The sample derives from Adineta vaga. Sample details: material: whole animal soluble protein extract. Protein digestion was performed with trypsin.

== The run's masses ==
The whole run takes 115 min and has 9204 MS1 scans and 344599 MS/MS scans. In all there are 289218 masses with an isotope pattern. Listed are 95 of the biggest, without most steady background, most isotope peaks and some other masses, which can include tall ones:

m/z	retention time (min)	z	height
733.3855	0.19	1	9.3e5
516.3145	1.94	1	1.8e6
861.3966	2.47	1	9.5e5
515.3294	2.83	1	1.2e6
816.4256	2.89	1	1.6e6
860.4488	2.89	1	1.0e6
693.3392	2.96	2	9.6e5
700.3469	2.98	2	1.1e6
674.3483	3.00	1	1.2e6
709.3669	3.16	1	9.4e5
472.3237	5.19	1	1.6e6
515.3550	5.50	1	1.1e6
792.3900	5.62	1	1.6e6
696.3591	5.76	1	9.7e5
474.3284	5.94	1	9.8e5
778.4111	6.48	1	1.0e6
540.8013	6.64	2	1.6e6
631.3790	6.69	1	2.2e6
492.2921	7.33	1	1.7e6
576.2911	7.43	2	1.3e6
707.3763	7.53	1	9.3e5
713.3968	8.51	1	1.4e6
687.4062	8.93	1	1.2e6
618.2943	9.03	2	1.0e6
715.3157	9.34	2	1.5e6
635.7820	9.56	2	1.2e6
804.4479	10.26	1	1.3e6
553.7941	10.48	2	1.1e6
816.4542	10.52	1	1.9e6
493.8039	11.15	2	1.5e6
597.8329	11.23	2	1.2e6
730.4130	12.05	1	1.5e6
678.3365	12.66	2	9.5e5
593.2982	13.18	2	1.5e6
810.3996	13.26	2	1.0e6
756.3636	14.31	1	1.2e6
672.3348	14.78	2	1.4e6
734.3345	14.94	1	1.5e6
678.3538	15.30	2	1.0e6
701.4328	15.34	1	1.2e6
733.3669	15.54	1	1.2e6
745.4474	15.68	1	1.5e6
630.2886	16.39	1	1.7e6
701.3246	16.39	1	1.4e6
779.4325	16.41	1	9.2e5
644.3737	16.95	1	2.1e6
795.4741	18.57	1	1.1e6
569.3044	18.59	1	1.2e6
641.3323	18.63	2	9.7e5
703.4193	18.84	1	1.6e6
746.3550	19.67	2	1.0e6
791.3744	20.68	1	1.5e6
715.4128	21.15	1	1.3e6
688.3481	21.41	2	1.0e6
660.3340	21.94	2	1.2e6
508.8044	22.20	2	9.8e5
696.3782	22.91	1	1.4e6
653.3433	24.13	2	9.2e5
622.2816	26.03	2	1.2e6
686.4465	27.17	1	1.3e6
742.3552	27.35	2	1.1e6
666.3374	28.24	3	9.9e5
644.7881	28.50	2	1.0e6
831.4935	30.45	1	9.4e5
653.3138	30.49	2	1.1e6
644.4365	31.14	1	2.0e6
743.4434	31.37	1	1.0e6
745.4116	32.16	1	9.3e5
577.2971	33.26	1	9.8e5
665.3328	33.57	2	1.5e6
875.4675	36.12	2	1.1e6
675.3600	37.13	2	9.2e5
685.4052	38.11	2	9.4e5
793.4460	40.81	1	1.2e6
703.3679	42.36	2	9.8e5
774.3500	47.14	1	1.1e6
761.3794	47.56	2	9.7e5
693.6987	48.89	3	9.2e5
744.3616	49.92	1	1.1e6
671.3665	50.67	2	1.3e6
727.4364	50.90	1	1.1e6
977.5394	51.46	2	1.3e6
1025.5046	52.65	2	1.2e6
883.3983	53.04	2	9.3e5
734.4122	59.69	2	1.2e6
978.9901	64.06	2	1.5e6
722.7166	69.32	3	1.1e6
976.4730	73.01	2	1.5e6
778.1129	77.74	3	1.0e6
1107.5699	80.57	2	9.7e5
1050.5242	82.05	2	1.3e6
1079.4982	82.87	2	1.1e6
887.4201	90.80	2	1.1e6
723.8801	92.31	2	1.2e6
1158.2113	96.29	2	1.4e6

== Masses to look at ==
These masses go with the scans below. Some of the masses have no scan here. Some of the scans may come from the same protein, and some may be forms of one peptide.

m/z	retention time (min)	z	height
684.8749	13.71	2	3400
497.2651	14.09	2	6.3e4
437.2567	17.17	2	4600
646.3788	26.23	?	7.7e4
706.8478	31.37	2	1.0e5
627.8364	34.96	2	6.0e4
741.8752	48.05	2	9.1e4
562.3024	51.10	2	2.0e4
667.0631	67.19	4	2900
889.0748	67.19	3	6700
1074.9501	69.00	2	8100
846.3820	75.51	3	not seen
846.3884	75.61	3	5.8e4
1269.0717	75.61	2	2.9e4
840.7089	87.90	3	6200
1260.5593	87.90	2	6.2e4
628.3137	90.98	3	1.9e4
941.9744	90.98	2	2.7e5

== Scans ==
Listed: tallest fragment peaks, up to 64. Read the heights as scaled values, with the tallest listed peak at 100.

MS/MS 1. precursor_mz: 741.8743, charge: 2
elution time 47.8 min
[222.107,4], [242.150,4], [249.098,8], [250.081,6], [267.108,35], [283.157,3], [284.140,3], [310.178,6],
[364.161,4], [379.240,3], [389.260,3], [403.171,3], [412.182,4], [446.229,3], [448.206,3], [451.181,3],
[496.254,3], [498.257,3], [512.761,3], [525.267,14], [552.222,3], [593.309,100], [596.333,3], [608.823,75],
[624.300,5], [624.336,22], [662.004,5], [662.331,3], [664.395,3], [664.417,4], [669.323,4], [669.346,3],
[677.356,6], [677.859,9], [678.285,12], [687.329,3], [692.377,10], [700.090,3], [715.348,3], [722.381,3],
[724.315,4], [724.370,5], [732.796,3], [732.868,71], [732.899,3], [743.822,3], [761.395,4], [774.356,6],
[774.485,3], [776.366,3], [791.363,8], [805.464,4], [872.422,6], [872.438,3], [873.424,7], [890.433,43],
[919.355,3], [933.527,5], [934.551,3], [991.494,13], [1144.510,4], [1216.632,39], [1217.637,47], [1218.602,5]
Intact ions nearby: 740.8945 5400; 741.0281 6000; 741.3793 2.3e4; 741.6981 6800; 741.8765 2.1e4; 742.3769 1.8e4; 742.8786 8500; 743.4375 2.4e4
Proposed peptide: no peptide assigned

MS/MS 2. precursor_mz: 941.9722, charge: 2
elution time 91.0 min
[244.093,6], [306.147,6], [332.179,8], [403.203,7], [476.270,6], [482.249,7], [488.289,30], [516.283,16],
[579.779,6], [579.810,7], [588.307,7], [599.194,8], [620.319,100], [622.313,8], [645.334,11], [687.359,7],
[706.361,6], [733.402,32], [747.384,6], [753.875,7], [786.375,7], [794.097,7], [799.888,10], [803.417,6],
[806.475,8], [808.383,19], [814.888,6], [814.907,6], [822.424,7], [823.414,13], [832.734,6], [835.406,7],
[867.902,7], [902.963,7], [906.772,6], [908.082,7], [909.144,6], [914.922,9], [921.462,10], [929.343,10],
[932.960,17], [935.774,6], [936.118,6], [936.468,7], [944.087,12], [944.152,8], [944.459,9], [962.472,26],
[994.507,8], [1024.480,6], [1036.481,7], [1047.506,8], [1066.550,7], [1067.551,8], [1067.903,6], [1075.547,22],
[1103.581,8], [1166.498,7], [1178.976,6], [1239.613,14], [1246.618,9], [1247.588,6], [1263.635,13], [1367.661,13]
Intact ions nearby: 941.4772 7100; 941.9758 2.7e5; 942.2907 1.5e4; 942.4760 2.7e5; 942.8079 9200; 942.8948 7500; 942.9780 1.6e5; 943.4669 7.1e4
Proposed peptide: GPTFIEYLD[Carbamidomethyl]GLPSFNR (prob. 40%)
Annotation: 403.203 b4, 488.289 a5, 516.283 b5, 588.307 internal PTFIE, 620.319 y5, 645.334 b6, 733.402 y6, 808.383 b7, 921.462 b8, 932.960 prec-H2O 2+, 944.459 y8-H2O, 962.472 y8, 1075.547 y9, 1263.635 b11, 1367.661 y11

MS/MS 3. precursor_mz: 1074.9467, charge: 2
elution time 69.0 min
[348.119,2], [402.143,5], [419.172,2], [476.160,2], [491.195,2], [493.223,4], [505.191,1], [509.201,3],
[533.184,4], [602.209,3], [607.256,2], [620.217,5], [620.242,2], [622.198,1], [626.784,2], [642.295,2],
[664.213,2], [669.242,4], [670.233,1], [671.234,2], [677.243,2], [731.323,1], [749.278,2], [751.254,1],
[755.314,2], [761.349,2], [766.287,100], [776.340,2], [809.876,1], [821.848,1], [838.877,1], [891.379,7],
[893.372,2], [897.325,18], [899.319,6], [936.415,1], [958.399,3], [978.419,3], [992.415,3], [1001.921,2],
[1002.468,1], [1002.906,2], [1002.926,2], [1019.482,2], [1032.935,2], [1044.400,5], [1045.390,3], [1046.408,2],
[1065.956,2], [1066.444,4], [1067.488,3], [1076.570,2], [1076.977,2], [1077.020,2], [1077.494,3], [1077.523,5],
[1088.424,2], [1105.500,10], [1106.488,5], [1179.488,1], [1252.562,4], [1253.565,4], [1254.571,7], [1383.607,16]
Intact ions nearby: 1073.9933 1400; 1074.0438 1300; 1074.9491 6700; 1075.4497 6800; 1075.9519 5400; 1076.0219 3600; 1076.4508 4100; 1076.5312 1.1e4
Proposed peptide: C[Carbamidomethyl]GFKPGEDTIFMPC[Carbamidomethyl]SGMSGA (prob. 99%)
Annotation: 402.143 internal PC[Carbamidomethyl]SG, 476.160 internal MPC[Carbamidomethyl]S, 491.195 y6-H2O, 493.223 b4, 509.201 y6, 533.184 internal PC[Carbamidomethyl]SGM, 620.217 internal PC[Carbamidomethyl]SGMS, 626.784 b11 2+, 669.242 y7, 766.287 y8, 776.340 b7, 891.379 b8, 897.325 y9, 958.399 b17 2+, 992.415 b9, 1001.921 b18 2+, 1044.400 y10, 1065.956 prec-H2O 2+, 1066.444 prec-NH3 2+, 1105.500 b10, 1252.562 b11, 1253.565 b11 M+1, 1383.607 b12

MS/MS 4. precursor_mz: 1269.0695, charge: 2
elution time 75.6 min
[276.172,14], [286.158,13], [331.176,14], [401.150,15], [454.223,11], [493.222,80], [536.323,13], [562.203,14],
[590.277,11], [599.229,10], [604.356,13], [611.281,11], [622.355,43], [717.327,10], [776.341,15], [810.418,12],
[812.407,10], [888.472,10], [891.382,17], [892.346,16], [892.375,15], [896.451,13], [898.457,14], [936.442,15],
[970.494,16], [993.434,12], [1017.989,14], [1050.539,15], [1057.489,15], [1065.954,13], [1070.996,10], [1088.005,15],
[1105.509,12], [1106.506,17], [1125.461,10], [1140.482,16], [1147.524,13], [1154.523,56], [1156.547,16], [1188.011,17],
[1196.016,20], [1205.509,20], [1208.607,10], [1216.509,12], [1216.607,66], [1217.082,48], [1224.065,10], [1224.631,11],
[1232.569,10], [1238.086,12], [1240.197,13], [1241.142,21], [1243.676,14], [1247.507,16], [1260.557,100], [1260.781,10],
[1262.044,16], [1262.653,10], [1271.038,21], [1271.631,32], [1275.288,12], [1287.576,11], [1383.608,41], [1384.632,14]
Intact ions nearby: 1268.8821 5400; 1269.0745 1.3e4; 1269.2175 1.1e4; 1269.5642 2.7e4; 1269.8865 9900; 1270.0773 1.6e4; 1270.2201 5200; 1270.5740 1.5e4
Relative to scan 3, this peptide measures about 388.25 Da heavier. The peaks in common include that scan's b4, b7, b8, b10 and b12. Shifted by that mass: that scan's y7 to 1057.489 (y10 here), y8 to 1154.523 (y11 here).
Proposed peptide: C[Carbamidomethyl]GFKPGEDTIFMPC[Carbamidomethyl]SGMSGAFLK (prob. 99%)
Annotation: 493.222 b4, 590.277 b5, 604.356 y6-H2O, 622.355 y6, 776.341 b7, 810.418 y8, 891.382 b8, 1057.489 y10, 1065.954 b20 2+, 1105.509 b10, 1106.506 b10 M+1, 1154.523 y11, 1196.016 b22 2+, 1260.557 prec-NH3 2+, 1383.608 b12

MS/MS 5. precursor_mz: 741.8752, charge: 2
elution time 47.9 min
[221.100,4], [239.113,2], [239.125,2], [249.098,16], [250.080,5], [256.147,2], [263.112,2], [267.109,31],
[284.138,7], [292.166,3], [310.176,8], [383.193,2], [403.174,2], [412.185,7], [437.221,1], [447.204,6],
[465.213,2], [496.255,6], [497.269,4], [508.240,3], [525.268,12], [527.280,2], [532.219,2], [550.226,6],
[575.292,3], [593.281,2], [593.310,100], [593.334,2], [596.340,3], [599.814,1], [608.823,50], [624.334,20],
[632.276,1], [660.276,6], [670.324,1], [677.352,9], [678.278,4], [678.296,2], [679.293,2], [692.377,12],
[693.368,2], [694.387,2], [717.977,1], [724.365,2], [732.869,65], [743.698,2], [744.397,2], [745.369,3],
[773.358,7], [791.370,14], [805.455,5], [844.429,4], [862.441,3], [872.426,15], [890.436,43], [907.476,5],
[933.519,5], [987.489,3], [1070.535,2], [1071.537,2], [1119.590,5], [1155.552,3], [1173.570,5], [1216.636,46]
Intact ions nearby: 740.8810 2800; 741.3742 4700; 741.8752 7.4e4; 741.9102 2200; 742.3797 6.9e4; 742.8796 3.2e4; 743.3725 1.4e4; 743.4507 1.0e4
Proposed peptide: no reliable match

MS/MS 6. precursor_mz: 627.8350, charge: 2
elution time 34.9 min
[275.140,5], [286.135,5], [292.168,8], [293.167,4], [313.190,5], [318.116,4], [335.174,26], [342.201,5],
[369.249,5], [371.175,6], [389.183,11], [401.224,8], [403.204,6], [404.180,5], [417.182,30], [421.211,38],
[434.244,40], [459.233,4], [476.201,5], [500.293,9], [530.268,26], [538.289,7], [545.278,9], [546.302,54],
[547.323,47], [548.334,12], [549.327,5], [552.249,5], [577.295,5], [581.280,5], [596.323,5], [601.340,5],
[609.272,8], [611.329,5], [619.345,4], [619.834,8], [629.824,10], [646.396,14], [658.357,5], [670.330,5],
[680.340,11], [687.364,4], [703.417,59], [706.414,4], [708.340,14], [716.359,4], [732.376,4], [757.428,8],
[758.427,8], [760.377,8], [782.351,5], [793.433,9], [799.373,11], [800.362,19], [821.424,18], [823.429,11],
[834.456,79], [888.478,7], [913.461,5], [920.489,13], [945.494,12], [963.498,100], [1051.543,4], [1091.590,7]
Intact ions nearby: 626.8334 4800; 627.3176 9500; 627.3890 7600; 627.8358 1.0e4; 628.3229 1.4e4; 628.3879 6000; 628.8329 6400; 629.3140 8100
Proposed peptide: YKEMGVIVMGK (prob. 99%)
Annotation: 275.140 b2-NH3, 292.168 b2, 335.174 y3, 369.249 internal GVIV, 371.175 internal KEM-H2O, 389.183 internal KEM, 401.224 internal MGVI, 403.204 b3-H2O, 404.180 b3-NH3, 417.182 internal EMGV, 421.211 b3, 434.244 y4, 546.302 y10 2+, 547.323 y5, 552.249 b4, 581.280 a5, 609.272 b5, 646.396 y6, 680.340 a6, 703.417 y7, 708.340 b6, 793.433 a7, 821.424 b7, 834.456 y8, 920.489 b8, 945.494 y9-H2O, 963.498 y9, 1051.543 b9, 1091.590 y10

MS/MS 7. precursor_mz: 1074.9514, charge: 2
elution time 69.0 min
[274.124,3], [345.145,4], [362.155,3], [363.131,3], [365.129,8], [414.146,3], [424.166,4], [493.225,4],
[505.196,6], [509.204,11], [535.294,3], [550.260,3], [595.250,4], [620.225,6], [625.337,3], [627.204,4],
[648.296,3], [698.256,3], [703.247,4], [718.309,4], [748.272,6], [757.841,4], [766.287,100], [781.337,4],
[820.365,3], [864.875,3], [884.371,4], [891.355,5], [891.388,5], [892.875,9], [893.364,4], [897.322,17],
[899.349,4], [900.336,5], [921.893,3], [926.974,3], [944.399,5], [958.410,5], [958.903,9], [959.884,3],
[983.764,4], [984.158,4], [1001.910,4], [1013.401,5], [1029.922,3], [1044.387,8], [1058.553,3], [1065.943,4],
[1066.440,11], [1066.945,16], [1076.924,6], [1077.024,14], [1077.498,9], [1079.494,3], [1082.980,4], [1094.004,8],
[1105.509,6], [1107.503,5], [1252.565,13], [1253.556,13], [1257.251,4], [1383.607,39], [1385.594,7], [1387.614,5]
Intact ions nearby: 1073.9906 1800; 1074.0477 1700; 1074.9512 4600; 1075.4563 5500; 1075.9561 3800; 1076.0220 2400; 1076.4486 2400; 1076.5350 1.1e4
Same precursor as scan 3 and at about the same time. The peaks in common include that scan's b11, b12, b17 2+, b18 2+, y6, y8, y9 and y10.
Proposed peptide: C[Carbamidomethyl]GFKPGEDTIFMPC[Carbamidomethyl]SGMSGA (prob. 99%)
Annotation: 363.131 internal SGMS, 365.129 b3, 493.225 b4, 509.204 y6, 748.272 y8-H2O, 766.287 y8, 884.371 b16-NH3 2+, 891.355 b8, 892.875 b16 2+, 897.322 y9, 958.410 b17 2+, 958.903 b17 2+ M+1, 1001.910 b18 2+, 1044.387 y10, 1065.943 prec-H2O 2+, 1066.440 prec-NH3 2+, 1066.945 prec-NH3 2+ M+1, 1077.498 a10, 1105.509 b10, 1252.565 b11, 1383.607 b12

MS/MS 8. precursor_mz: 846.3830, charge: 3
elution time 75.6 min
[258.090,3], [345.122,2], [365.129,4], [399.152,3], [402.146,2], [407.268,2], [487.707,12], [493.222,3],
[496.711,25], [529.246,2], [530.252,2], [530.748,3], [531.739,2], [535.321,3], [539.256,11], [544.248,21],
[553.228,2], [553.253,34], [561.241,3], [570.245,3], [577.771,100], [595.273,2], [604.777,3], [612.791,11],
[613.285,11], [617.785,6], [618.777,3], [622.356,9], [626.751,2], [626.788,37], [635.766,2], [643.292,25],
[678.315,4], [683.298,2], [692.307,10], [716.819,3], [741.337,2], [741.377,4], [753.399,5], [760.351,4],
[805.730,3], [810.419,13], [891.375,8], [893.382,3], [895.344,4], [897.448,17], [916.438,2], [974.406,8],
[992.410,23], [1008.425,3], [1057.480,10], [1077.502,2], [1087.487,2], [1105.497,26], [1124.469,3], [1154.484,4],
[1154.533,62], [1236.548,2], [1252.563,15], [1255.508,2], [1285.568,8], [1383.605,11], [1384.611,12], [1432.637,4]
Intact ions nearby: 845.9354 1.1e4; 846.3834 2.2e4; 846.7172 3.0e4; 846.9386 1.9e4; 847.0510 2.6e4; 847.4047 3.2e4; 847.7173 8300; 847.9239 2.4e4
Same neutral mass as scan 4, in a different charge state and at about the same time. Shared peaks include that scan's b4, b8, b10, b12, y6, y8, y10 and y11.
Proposed peptide: C[Carbamidomethyl]GFKPGEDTIFMPC[Carbamidomethyl]SGMSGAFLK (prob. 99%)
Annotation: 258.090 internal PC[Carbamidomethyl], 345.122 internal PC[Carbamidomethyl]S, 365.129 b3, 399.152 internal PGED, 402.146 internal PC[Carbamidomethyl]SG, 407.268 y3, 487.707 b9-H2O 2+, 493.222 b4, 496.711 b9 2+, 529.246 y10 2+, 535.321 y5, 544.248 b10-H2O 2+, 553.253 b10 2+, 577.771 y11 2+, 613.285 internal PGEDTI, 617.785 b11-H2O 2+, 622.356 y6, 626.788 b11 2+, 643.292 y12 2+, 683.298 b12-H2O 2+, 692.307 b12 2+, 716.819 y13 2+, 753.399 y7, 810.419 y8, 891.375 b8, 897.448 y9, 974.406 b9-H2O, 992.410 b9, 1057.480 y10, 1077.502 a10, 1087.487 b10-H2O, 1105.497 b10, 1154.533 y11, 1252.563 b11, 1285.568 y12, 1383.605 b12, 1384.611 b12 M+1, 1432.637 y13

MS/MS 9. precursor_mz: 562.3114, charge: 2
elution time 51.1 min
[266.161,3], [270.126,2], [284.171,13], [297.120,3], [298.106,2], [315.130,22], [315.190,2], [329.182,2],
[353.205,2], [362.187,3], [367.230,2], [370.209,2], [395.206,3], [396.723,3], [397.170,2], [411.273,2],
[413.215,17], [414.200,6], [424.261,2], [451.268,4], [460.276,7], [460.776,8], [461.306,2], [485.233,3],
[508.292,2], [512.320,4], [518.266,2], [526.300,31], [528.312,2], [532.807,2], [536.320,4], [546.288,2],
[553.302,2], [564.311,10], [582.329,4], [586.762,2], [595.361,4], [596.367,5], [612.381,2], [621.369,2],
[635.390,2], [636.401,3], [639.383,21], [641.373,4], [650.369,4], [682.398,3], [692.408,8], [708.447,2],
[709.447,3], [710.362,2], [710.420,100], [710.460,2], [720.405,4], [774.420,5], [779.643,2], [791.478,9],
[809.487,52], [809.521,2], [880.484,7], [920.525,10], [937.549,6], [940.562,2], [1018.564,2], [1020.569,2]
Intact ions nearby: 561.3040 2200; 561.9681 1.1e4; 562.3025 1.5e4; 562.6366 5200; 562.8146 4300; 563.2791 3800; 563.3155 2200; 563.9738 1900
Proposed peptide: DAQVAIIEHK (prob. 99%)
Annotation: 266.161 y2-H2O, 284.171 y2, 297.120 b3-H2O, 298.106 b3-NH3, 315.130 b3, 370.209 internal AQVA, 395.206 y3-H2O, 397.170 b4-NH3, 413.215 y3, 414.200 b4, 460.276 y8-H2O 2+, 485.233 b5, 508.292 y4-H2O, 526.300 y4, 553.302 prec-H2O 2+, 621.369 y5-H2O, 639.383 y5, 692.408 y6-H2O, 710.420 y6, 791.478 y7-H2O, 809.487 y7, 920.525 y8-NH3, 937.549 y8

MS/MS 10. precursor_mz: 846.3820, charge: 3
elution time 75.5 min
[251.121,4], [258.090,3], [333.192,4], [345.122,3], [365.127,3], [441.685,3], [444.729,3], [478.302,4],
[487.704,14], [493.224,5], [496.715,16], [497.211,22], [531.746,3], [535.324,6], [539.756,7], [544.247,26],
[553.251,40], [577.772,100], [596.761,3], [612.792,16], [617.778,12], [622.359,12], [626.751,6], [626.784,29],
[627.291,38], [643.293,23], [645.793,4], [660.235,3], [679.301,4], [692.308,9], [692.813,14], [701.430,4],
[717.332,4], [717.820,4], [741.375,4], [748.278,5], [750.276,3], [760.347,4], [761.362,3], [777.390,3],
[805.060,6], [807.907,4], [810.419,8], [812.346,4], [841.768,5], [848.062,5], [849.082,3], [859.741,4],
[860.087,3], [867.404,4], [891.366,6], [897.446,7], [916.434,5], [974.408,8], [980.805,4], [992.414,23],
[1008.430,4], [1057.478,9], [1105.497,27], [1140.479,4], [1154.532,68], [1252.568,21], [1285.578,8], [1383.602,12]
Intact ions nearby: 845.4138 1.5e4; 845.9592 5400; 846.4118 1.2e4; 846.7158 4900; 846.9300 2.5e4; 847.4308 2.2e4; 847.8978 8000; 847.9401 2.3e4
Same neutral mass as scan 4, in a different charge state and at about the same time. Recurring here: that scan's b4, b8, b10, b12, y6, y8, y10 and y11.
Proposed peptide: C[Carbamidomethyl]GFKPGEDTIFMPC[Carbamidomethyl]SGMSGAFLK (prob. 99%)
Annotation: 258.090 internal PC[Carbamidomethyl], 333.192 internal GFK, 345.122 internal PC[Carbamidomethyl]S, 365.127 b3, 478.302 y4, 487.704 b9-H2O 2+, 493.224 b4, 496.715 b9 2+, 535.324 y5, 544.247 b10-H2O 2+, 553.251 b10 2+, 577.772 y11 2+, 617.778 b11-H2O 2+, 622.359 y6, 626.784 b11 2+, 627.291 b11 2+ M+1, 643.293 y12 2+, 692.308 b12 2+, 692.813 b12 2+ M+1, 810.419 y8, 812.346 b14-NH3 2+, 891.366 b8, 897.446 y9, 974.408 b9-H2O, 992.414 b9, 1057.478 y10, 1105.497 b10, 1154.532 y11, 1252.568 b11, 1285.578 y12, 1383.602 b12

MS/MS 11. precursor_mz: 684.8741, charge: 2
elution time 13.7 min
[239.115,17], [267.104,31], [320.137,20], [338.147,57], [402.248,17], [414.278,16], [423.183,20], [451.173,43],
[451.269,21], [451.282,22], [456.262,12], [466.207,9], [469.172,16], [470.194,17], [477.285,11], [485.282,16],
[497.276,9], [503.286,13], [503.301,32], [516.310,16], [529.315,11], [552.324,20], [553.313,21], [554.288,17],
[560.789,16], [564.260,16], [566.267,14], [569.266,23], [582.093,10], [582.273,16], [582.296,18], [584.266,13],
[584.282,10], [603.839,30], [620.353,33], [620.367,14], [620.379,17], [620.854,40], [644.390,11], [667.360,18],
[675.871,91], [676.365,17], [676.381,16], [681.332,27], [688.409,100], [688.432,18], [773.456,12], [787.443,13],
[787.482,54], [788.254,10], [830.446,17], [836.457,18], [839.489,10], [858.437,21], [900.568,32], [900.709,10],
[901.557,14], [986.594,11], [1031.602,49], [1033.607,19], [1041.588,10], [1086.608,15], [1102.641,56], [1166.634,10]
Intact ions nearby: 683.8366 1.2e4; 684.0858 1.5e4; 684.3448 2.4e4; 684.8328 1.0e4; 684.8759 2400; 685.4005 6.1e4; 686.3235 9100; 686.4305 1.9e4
Proposed peptide: EHAMLVK[Carbamidomethyl]TAGVR (prob. 90%)
Annotation: 239.115 a2, 267.104 b2, 320.137 b3-H2O, 338.147 b3, 402.248 y4, 451.173 b4-H2O, 485.282 y5-H2O, 503.301 y5, 516.310 y9 2+, 529.315 internal MLVK[Carbamidomethyl], 564.260 b5-H2O, 582.273 b5, 620.353 y11 2+, 620.854 y11 2+ M+1, 675.871 prec-H2O 2+, 676.365 prec-NH3 2+, 681.332 b6, 688.409 y6, 787.482 y7, 900.568 y8, 1031.602 y9, 1102.641 y10

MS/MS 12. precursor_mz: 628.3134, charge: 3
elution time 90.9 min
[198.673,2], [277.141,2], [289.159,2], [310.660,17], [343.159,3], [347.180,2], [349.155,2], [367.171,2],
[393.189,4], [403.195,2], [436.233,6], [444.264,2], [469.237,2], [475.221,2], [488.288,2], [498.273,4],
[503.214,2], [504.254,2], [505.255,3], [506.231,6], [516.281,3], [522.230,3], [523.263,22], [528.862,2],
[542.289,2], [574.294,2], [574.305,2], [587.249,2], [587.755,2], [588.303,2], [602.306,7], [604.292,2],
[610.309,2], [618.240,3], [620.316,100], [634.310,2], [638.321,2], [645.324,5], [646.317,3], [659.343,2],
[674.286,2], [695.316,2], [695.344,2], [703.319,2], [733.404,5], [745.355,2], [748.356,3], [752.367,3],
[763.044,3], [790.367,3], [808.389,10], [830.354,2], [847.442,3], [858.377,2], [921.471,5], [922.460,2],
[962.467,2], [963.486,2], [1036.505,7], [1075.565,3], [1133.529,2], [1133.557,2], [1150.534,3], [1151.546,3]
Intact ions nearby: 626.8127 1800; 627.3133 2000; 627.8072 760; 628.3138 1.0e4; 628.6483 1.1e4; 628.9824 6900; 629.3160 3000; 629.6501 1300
Proposed peptide: unidentified

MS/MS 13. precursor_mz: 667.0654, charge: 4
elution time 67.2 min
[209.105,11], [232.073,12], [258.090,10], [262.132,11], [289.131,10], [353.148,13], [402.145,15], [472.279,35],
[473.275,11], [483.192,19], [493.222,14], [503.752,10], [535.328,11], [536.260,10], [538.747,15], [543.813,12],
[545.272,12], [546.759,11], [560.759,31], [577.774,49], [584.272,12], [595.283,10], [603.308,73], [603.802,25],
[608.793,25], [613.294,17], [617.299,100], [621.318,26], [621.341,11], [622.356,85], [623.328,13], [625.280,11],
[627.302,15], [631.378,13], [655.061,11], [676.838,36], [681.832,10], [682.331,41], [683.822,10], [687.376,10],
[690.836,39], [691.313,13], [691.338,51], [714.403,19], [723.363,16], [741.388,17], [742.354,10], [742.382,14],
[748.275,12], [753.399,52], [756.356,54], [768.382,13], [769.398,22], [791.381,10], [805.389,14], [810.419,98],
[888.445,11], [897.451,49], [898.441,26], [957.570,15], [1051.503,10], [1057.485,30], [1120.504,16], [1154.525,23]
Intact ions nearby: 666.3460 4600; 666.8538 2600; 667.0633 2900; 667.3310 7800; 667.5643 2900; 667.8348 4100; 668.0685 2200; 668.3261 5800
Relative to scan 8, this peptide measures about 128.11 Da heavier. Shared peaks include scan 8's y5, y6, y7, y8, y9, y10, y11 and y11 2+. Moved by the same mass, divided by the ion's charge: that scan's b3 to 493.222 (b4 here), b4 to 621.318 (b5 here), b9 to 1120.504 (b10 here), b9 2+ to 560.759 (b10 2+ here), b10 2+ to 617.299 (b11 2+ here).
Proposed peptide: KC[Carbamidomethyl]GFKPGEDTIFMPC[Carbamidomethyl]SGMSGAFLK (prob. 99%)
Annotation: 258.090 internal PC[Carbamidomethyl], 289.131 b2, 402.145 internal PC[Carbamidomethyl]SG, 493.222 b4, 535.328 y5, 560.759 b10 2+, 577.774 y11 2+, 603.308 b5-H2O, 608.793 b11-NH3 2+, 617.299 b11 2+, 621.318 b5, 622.356 y6, 681.832 b12-H2O 2+, 682.331 b12-NH3 2+, 690.836 b12 2+, 691.338 b12 2+ M+1, 753.399 y7, 756.356 b13 2+, 810.419 y8, 897.451 y9, 1057.485 y10, 1120.504 b10, 1154.525 y11

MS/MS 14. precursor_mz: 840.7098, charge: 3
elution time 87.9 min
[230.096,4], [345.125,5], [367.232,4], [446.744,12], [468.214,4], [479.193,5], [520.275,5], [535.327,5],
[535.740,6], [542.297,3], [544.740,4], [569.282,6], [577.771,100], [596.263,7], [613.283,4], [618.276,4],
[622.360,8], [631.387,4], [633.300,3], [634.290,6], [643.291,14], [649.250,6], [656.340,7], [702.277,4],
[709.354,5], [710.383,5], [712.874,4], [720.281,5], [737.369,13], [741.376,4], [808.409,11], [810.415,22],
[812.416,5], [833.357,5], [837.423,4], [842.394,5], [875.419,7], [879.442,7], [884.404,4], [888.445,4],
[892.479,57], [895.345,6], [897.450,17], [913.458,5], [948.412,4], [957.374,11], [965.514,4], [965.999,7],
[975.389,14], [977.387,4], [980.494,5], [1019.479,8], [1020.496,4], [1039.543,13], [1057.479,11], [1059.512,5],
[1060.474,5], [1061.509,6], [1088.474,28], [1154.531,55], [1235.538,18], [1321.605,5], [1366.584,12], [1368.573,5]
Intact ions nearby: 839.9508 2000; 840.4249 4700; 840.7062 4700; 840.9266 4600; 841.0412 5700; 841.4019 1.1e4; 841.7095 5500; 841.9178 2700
Proposed peptide: C[Pyro-carbamidomethyl]GFKPGEDTIFMPC[Carbamidomethyl]SGMSGAFLK (prob. 35%)
Annotation: 345.125 internal PC[Carbamidomethyl]S, 479.193 b9-H2O 2+, 535.327 y5, 535.740 b10-H2O 2+, 544.740 b10 2+, 577.771 y11 2+, 613.283 internal PGEDTI, 618.276 b11 2+, 622.360 y6, 634.290 y12-H2O 2+, 643.291 y12 2+, 810.415 y8, 879.442 y9-H2O, 897.450 y9, 957.374 b9-H2O, 975.389 b9, 1057.479 y10, 1060.474 a10, 1088.474 b10, 1154.531 y11, 1235.538 b11, 1366.584 b12

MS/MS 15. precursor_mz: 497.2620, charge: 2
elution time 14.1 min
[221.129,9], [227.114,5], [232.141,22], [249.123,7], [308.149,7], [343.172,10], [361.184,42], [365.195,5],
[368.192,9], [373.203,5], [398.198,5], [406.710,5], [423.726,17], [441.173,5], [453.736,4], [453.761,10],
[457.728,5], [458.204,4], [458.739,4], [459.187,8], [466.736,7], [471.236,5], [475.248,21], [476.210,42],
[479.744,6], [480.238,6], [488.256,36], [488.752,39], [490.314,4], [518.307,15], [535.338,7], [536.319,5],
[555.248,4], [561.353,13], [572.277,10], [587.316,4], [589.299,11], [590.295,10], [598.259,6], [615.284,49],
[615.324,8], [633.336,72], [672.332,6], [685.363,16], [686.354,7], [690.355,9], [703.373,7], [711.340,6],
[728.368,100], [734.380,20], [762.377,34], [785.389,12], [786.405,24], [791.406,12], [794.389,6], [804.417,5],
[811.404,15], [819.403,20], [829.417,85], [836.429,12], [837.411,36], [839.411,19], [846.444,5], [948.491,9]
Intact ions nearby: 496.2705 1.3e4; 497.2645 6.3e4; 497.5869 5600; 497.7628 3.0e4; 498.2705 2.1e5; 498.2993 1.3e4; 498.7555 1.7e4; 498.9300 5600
Proposed peptide: FTLRDEGR (prob. 98%)
Annotation: 221.129 a2, 232.141 y2, 249.123 b2, 308.149 y5-NH3 2+, 343.172 y3-H2O, 361.184 y3, 373.203 y6 2+, 423.726 y7 2+, 458.204 y4-H2O, 459.187 y4-NH3, 476.210 y4, 488.256 prec-H2O 2+, 488.752 prec-NH3 2+, 490.314 a4, 518.307 b4, 615.284 y5-NH3, 615.324 b5-H2O, 633.336 b5, 728.368 y6-NH3, 734.380 a6, 762.377 b6, 791.406 a7, 819.403 b7, 829.417 y7-NH3, 846.444 y7

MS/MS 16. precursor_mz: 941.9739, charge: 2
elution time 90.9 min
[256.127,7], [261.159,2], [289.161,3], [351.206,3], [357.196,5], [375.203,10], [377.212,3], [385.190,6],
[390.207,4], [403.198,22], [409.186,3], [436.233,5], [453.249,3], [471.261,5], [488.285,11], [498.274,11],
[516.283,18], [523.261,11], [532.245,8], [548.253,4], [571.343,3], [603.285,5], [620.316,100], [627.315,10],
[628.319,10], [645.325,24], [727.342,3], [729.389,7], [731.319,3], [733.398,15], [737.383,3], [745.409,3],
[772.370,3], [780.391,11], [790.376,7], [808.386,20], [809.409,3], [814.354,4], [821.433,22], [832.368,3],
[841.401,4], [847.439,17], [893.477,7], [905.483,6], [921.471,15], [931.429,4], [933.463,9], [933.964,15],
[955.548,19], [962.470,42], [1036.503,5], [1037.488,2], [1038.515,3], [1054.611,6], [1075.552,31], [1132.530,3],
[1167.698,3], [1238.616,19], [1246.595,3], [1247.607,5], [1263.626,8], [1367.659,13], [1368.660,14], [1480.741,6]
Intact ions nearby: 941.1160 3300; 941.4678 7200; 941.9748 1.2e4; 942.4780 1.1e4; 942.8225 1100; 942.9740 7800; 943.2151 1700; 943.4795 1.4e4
Proposed peptide: no peptide assigned

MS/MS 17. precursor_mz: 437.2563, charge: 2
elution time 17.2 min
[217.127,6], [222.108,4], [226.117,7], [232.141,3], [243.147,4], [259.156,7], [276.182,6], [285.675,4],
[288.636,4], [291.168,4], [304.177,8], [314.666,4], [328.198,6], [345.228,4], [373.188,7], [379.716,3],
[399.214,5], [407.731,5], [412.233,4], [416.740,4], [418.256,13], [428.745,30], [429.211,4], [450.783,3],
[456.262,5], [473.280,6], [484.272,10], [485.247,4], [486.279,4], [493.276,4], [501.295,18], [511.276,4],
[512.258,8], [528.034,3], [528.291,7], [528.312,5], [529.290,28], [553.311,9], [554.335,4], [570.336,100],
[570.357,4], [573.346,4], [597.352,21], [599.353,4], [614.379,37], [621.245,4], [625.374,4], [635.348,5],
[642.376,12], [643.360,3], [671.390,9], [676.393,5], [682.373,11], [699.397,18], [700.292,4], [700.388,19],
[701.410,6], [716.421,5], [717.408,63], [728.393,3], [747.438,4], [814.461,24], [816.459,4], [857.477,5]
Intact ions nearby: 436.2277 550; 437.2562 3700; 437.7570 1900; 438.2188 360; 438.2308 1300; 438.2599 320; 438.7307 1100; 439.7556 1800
Proposed peptide: RFPQLGR (prob. 99%)
Annotation: 232.141 y2, 276.182 a2, 285.675 y5 2+, 304.177 b2, 328.198 y3-NH3, 345.228 y3, 373.188 internal FPQ, 428.745 prec-NH3 2+, 456.262 y4-NH3, 473.280 y4, 501.295 a4, 511.276 b4-H2O, 512.258 b4-NH3, 529.290 b4, 553.311 y5-NH3, 570.336 y5, 614.379 a5, 642.376 b5, 682.373 b6-NH3, 699.397 b6, 700.388 y6-NH3, 717.408 y6

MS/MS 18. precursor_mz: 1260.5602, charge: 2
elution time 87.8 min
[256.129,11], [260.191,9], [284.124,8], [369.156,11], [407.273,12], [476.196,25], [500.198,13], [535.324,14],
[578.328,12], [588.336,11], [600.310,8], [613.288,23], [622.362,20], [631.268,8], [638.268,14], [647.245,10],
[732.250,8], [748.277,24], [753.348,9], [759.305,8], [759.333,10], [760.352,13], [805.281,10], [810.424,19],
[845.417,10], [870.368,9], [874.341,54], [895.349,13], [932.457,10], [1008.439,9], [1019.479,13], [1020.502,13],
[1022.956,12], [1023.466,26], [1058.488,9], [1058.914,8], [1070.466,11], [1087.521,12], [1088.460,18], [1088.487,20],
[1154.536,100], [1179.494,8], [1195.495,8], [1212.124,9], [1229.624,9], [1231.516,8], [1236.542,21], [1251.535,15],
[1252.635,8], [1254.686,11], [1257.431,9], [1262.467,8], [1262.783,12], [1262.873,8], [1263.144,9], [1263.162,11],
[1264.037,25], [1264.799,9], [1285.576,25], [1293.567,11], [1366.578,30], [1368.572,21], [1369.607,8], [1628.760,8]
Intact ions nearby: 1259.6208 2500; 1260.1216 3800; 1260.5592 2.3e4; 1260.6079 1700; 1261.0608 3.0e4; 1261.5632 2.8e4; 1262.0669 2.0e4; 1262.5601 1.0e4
Proposed peptide: C[Pyro-carbamidomethyl]GFKPGEDTIFMPC[Carbamidomethyl]SGMSGAFLK (prob. 35%)
Annotation: 284.124 internal PGE, 407.273 y3, 476.196 b4, 500.198 internal PGEDT, 535.324 y5, 613.288 internal PGEDTI, 622.362 y6, 759.305 b7, 810.424 y8, 874.341 b8, 1022.956 y19 2+, 1023.466 y19 2+ M+1, 1070.466 b10-H2O, 1088.460 b10, 1154.536 y11, 1251.535 prec-H2O 2+, 1285.576 y12, 1366.578 b12, 1628.760 y15-H2O

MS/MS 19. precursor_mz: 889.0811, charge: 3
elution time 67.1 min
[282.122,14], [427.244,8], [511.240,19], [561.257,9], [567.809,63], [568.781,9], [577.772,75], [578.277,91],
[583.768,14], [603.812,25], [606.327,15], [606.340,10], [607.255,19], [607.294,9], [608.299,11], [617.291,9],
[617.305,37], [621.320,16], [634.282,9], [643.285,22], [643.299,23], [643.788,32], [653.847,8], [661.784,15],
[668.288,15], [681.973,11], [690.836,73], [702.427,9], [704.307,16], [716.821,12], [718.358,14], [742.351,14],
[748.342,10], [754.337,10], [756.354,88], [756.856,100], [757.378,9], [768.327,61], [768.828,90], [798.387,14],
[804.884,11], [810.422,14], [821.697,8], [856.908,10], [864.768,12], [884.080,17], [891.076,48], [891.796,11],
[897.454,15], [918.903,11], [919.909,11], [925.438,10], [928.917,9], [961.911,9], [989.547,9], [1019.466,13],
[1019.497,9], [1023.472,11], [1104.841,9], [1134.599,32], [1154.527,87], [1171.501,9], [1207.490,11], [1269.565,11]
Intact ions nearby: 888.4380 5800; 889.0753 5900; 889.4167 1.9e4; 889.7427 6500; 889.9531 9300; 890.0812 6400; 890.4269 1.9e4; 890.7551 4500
Same neutral mass as scan 13, in a different charge state and at about the same time. Shared peaks include scan 13's b5, b11 2+, b12 2+, b13 2+, y8, y9, y11 and y11 2+.
Proposed peptide: KC[Carbamidomethyl]GFKPGEDTIFMPC[Carbamidomethyl]SGMSGAFLK (prob. 90%)
Annotation: 577.772 y11 2+, 578.277 y11 2+ M+1, 608.299 b11-H2O 2+, 617.305 b11 2+, 621.320 b5, 634.282 y12-H2O 2+, 643.285 y12 2+, 643.788 y12 2+ M+1, 690.836 b12 2+, 716.821 y13 2+, 756.354 b13 2+, 756.856 b13 2+ M+1, 757.378 b7-H2O, 804.884 b14 2+, 810.422 y8, 897.454 y9, 919.909 b16-NH3 2+, 1019.466 b9, 1154.527 y11

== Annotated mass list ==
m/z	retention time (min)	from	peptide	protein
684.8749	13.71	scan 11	EHAMLVK[Carbamidomethyl]TAGVR	Tr-type G domain-containing protein (A0A815S133)
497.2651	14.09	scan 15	FTLRDEGR	Tr-type G domain-containing protein (A0A815S133)
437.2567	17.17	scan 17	RFPQLGR	Tr-type G domain-containing protein (A0A815S133)
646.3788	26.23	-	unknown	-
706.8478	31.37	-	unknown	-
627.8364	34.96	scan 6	YKEMGVIVMGK	Tr-type G domain-containing protein (A0A815S133)
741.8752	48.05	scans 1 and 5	unknown	-
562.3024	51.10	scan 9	DAQVAIIEHK	Tr-type G domain-containing protein (A0A815S133)
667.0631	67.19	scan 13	KC[Carbamidomethyl]GFKPGEDTIFMPC[Carbamidomethyl]SGMSGAFLK	Tr-type G domain-containing protein (A0A815S133)
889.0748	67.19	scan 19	KC[Carbamidomethyl]GFKPGEDTIFMPC[Carbamidomethyl]SGMSGAFLK	Tr-type G domain-containing protein (A0A815S133)
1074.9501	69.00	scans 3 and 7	C[Carbamidomethyl]GFKPGEDTIFMPC[Carbamidomethyl]SGMSGA	Tr-type G domain-containing protein (A0A815S133)
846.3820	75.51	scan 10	C[Carbamidomethyl]GFKPGEDTIFMPC[Carbamidomethyl]SGMSGAFLK	Tr-type G domain-containing protein (A0A815S133)
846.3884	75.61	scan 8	C[Carbamidomethyl]GFKPGEDTIFMPC[Carbamidomethyl]SGMSGAFLK	Tr-type G domain-containing protein (A0A815S133)
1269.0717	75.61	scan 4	C[Carbamidomethyl]GFKPGEDTIFMPC[Carbamidomethyl]SGMSGAFLK	Tr-type G domain-containing protein (A0A815S133)
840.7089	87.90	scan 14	C[Pyro-carbamidomethyl]GFKPGEDTIFMPC[Carbamidomethyl]SGMSGAFLK (only a guess)	Tr-type G domain-containing protein (A0A815S133), if the peptide is right
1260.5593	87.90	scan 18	C[Pyro-carbamidomethyl]GFKPGEDTIFMPC[Carbamidomethyl]SGMSGAFLK (only a guess)	Tr-type G domain-containing protein (A0A815S133), if the peptide is right
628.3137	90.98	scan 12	unknown	-
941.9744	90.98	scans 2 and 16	GPTFIEYLD[Carbamidomethyl]GLPSFNR (only a guess)	Tr-type G domain-containing protein (A0A815S133), if the peptide is right

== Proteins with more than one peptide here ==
- Scans 3, 4, 6, 7, 8, 9, 10, 11, 13, 15, 17 and 19: 8 peptides of Tr-type G domain-containing protein (XAT740_LOCUS38802, A0A815S133, Adineta ricciae). These scans cover residues 289-300, 334-357, 399-409, 484-493 and 563-577 of its 906 residues. Scans 2, 14 and 18 may belong here too.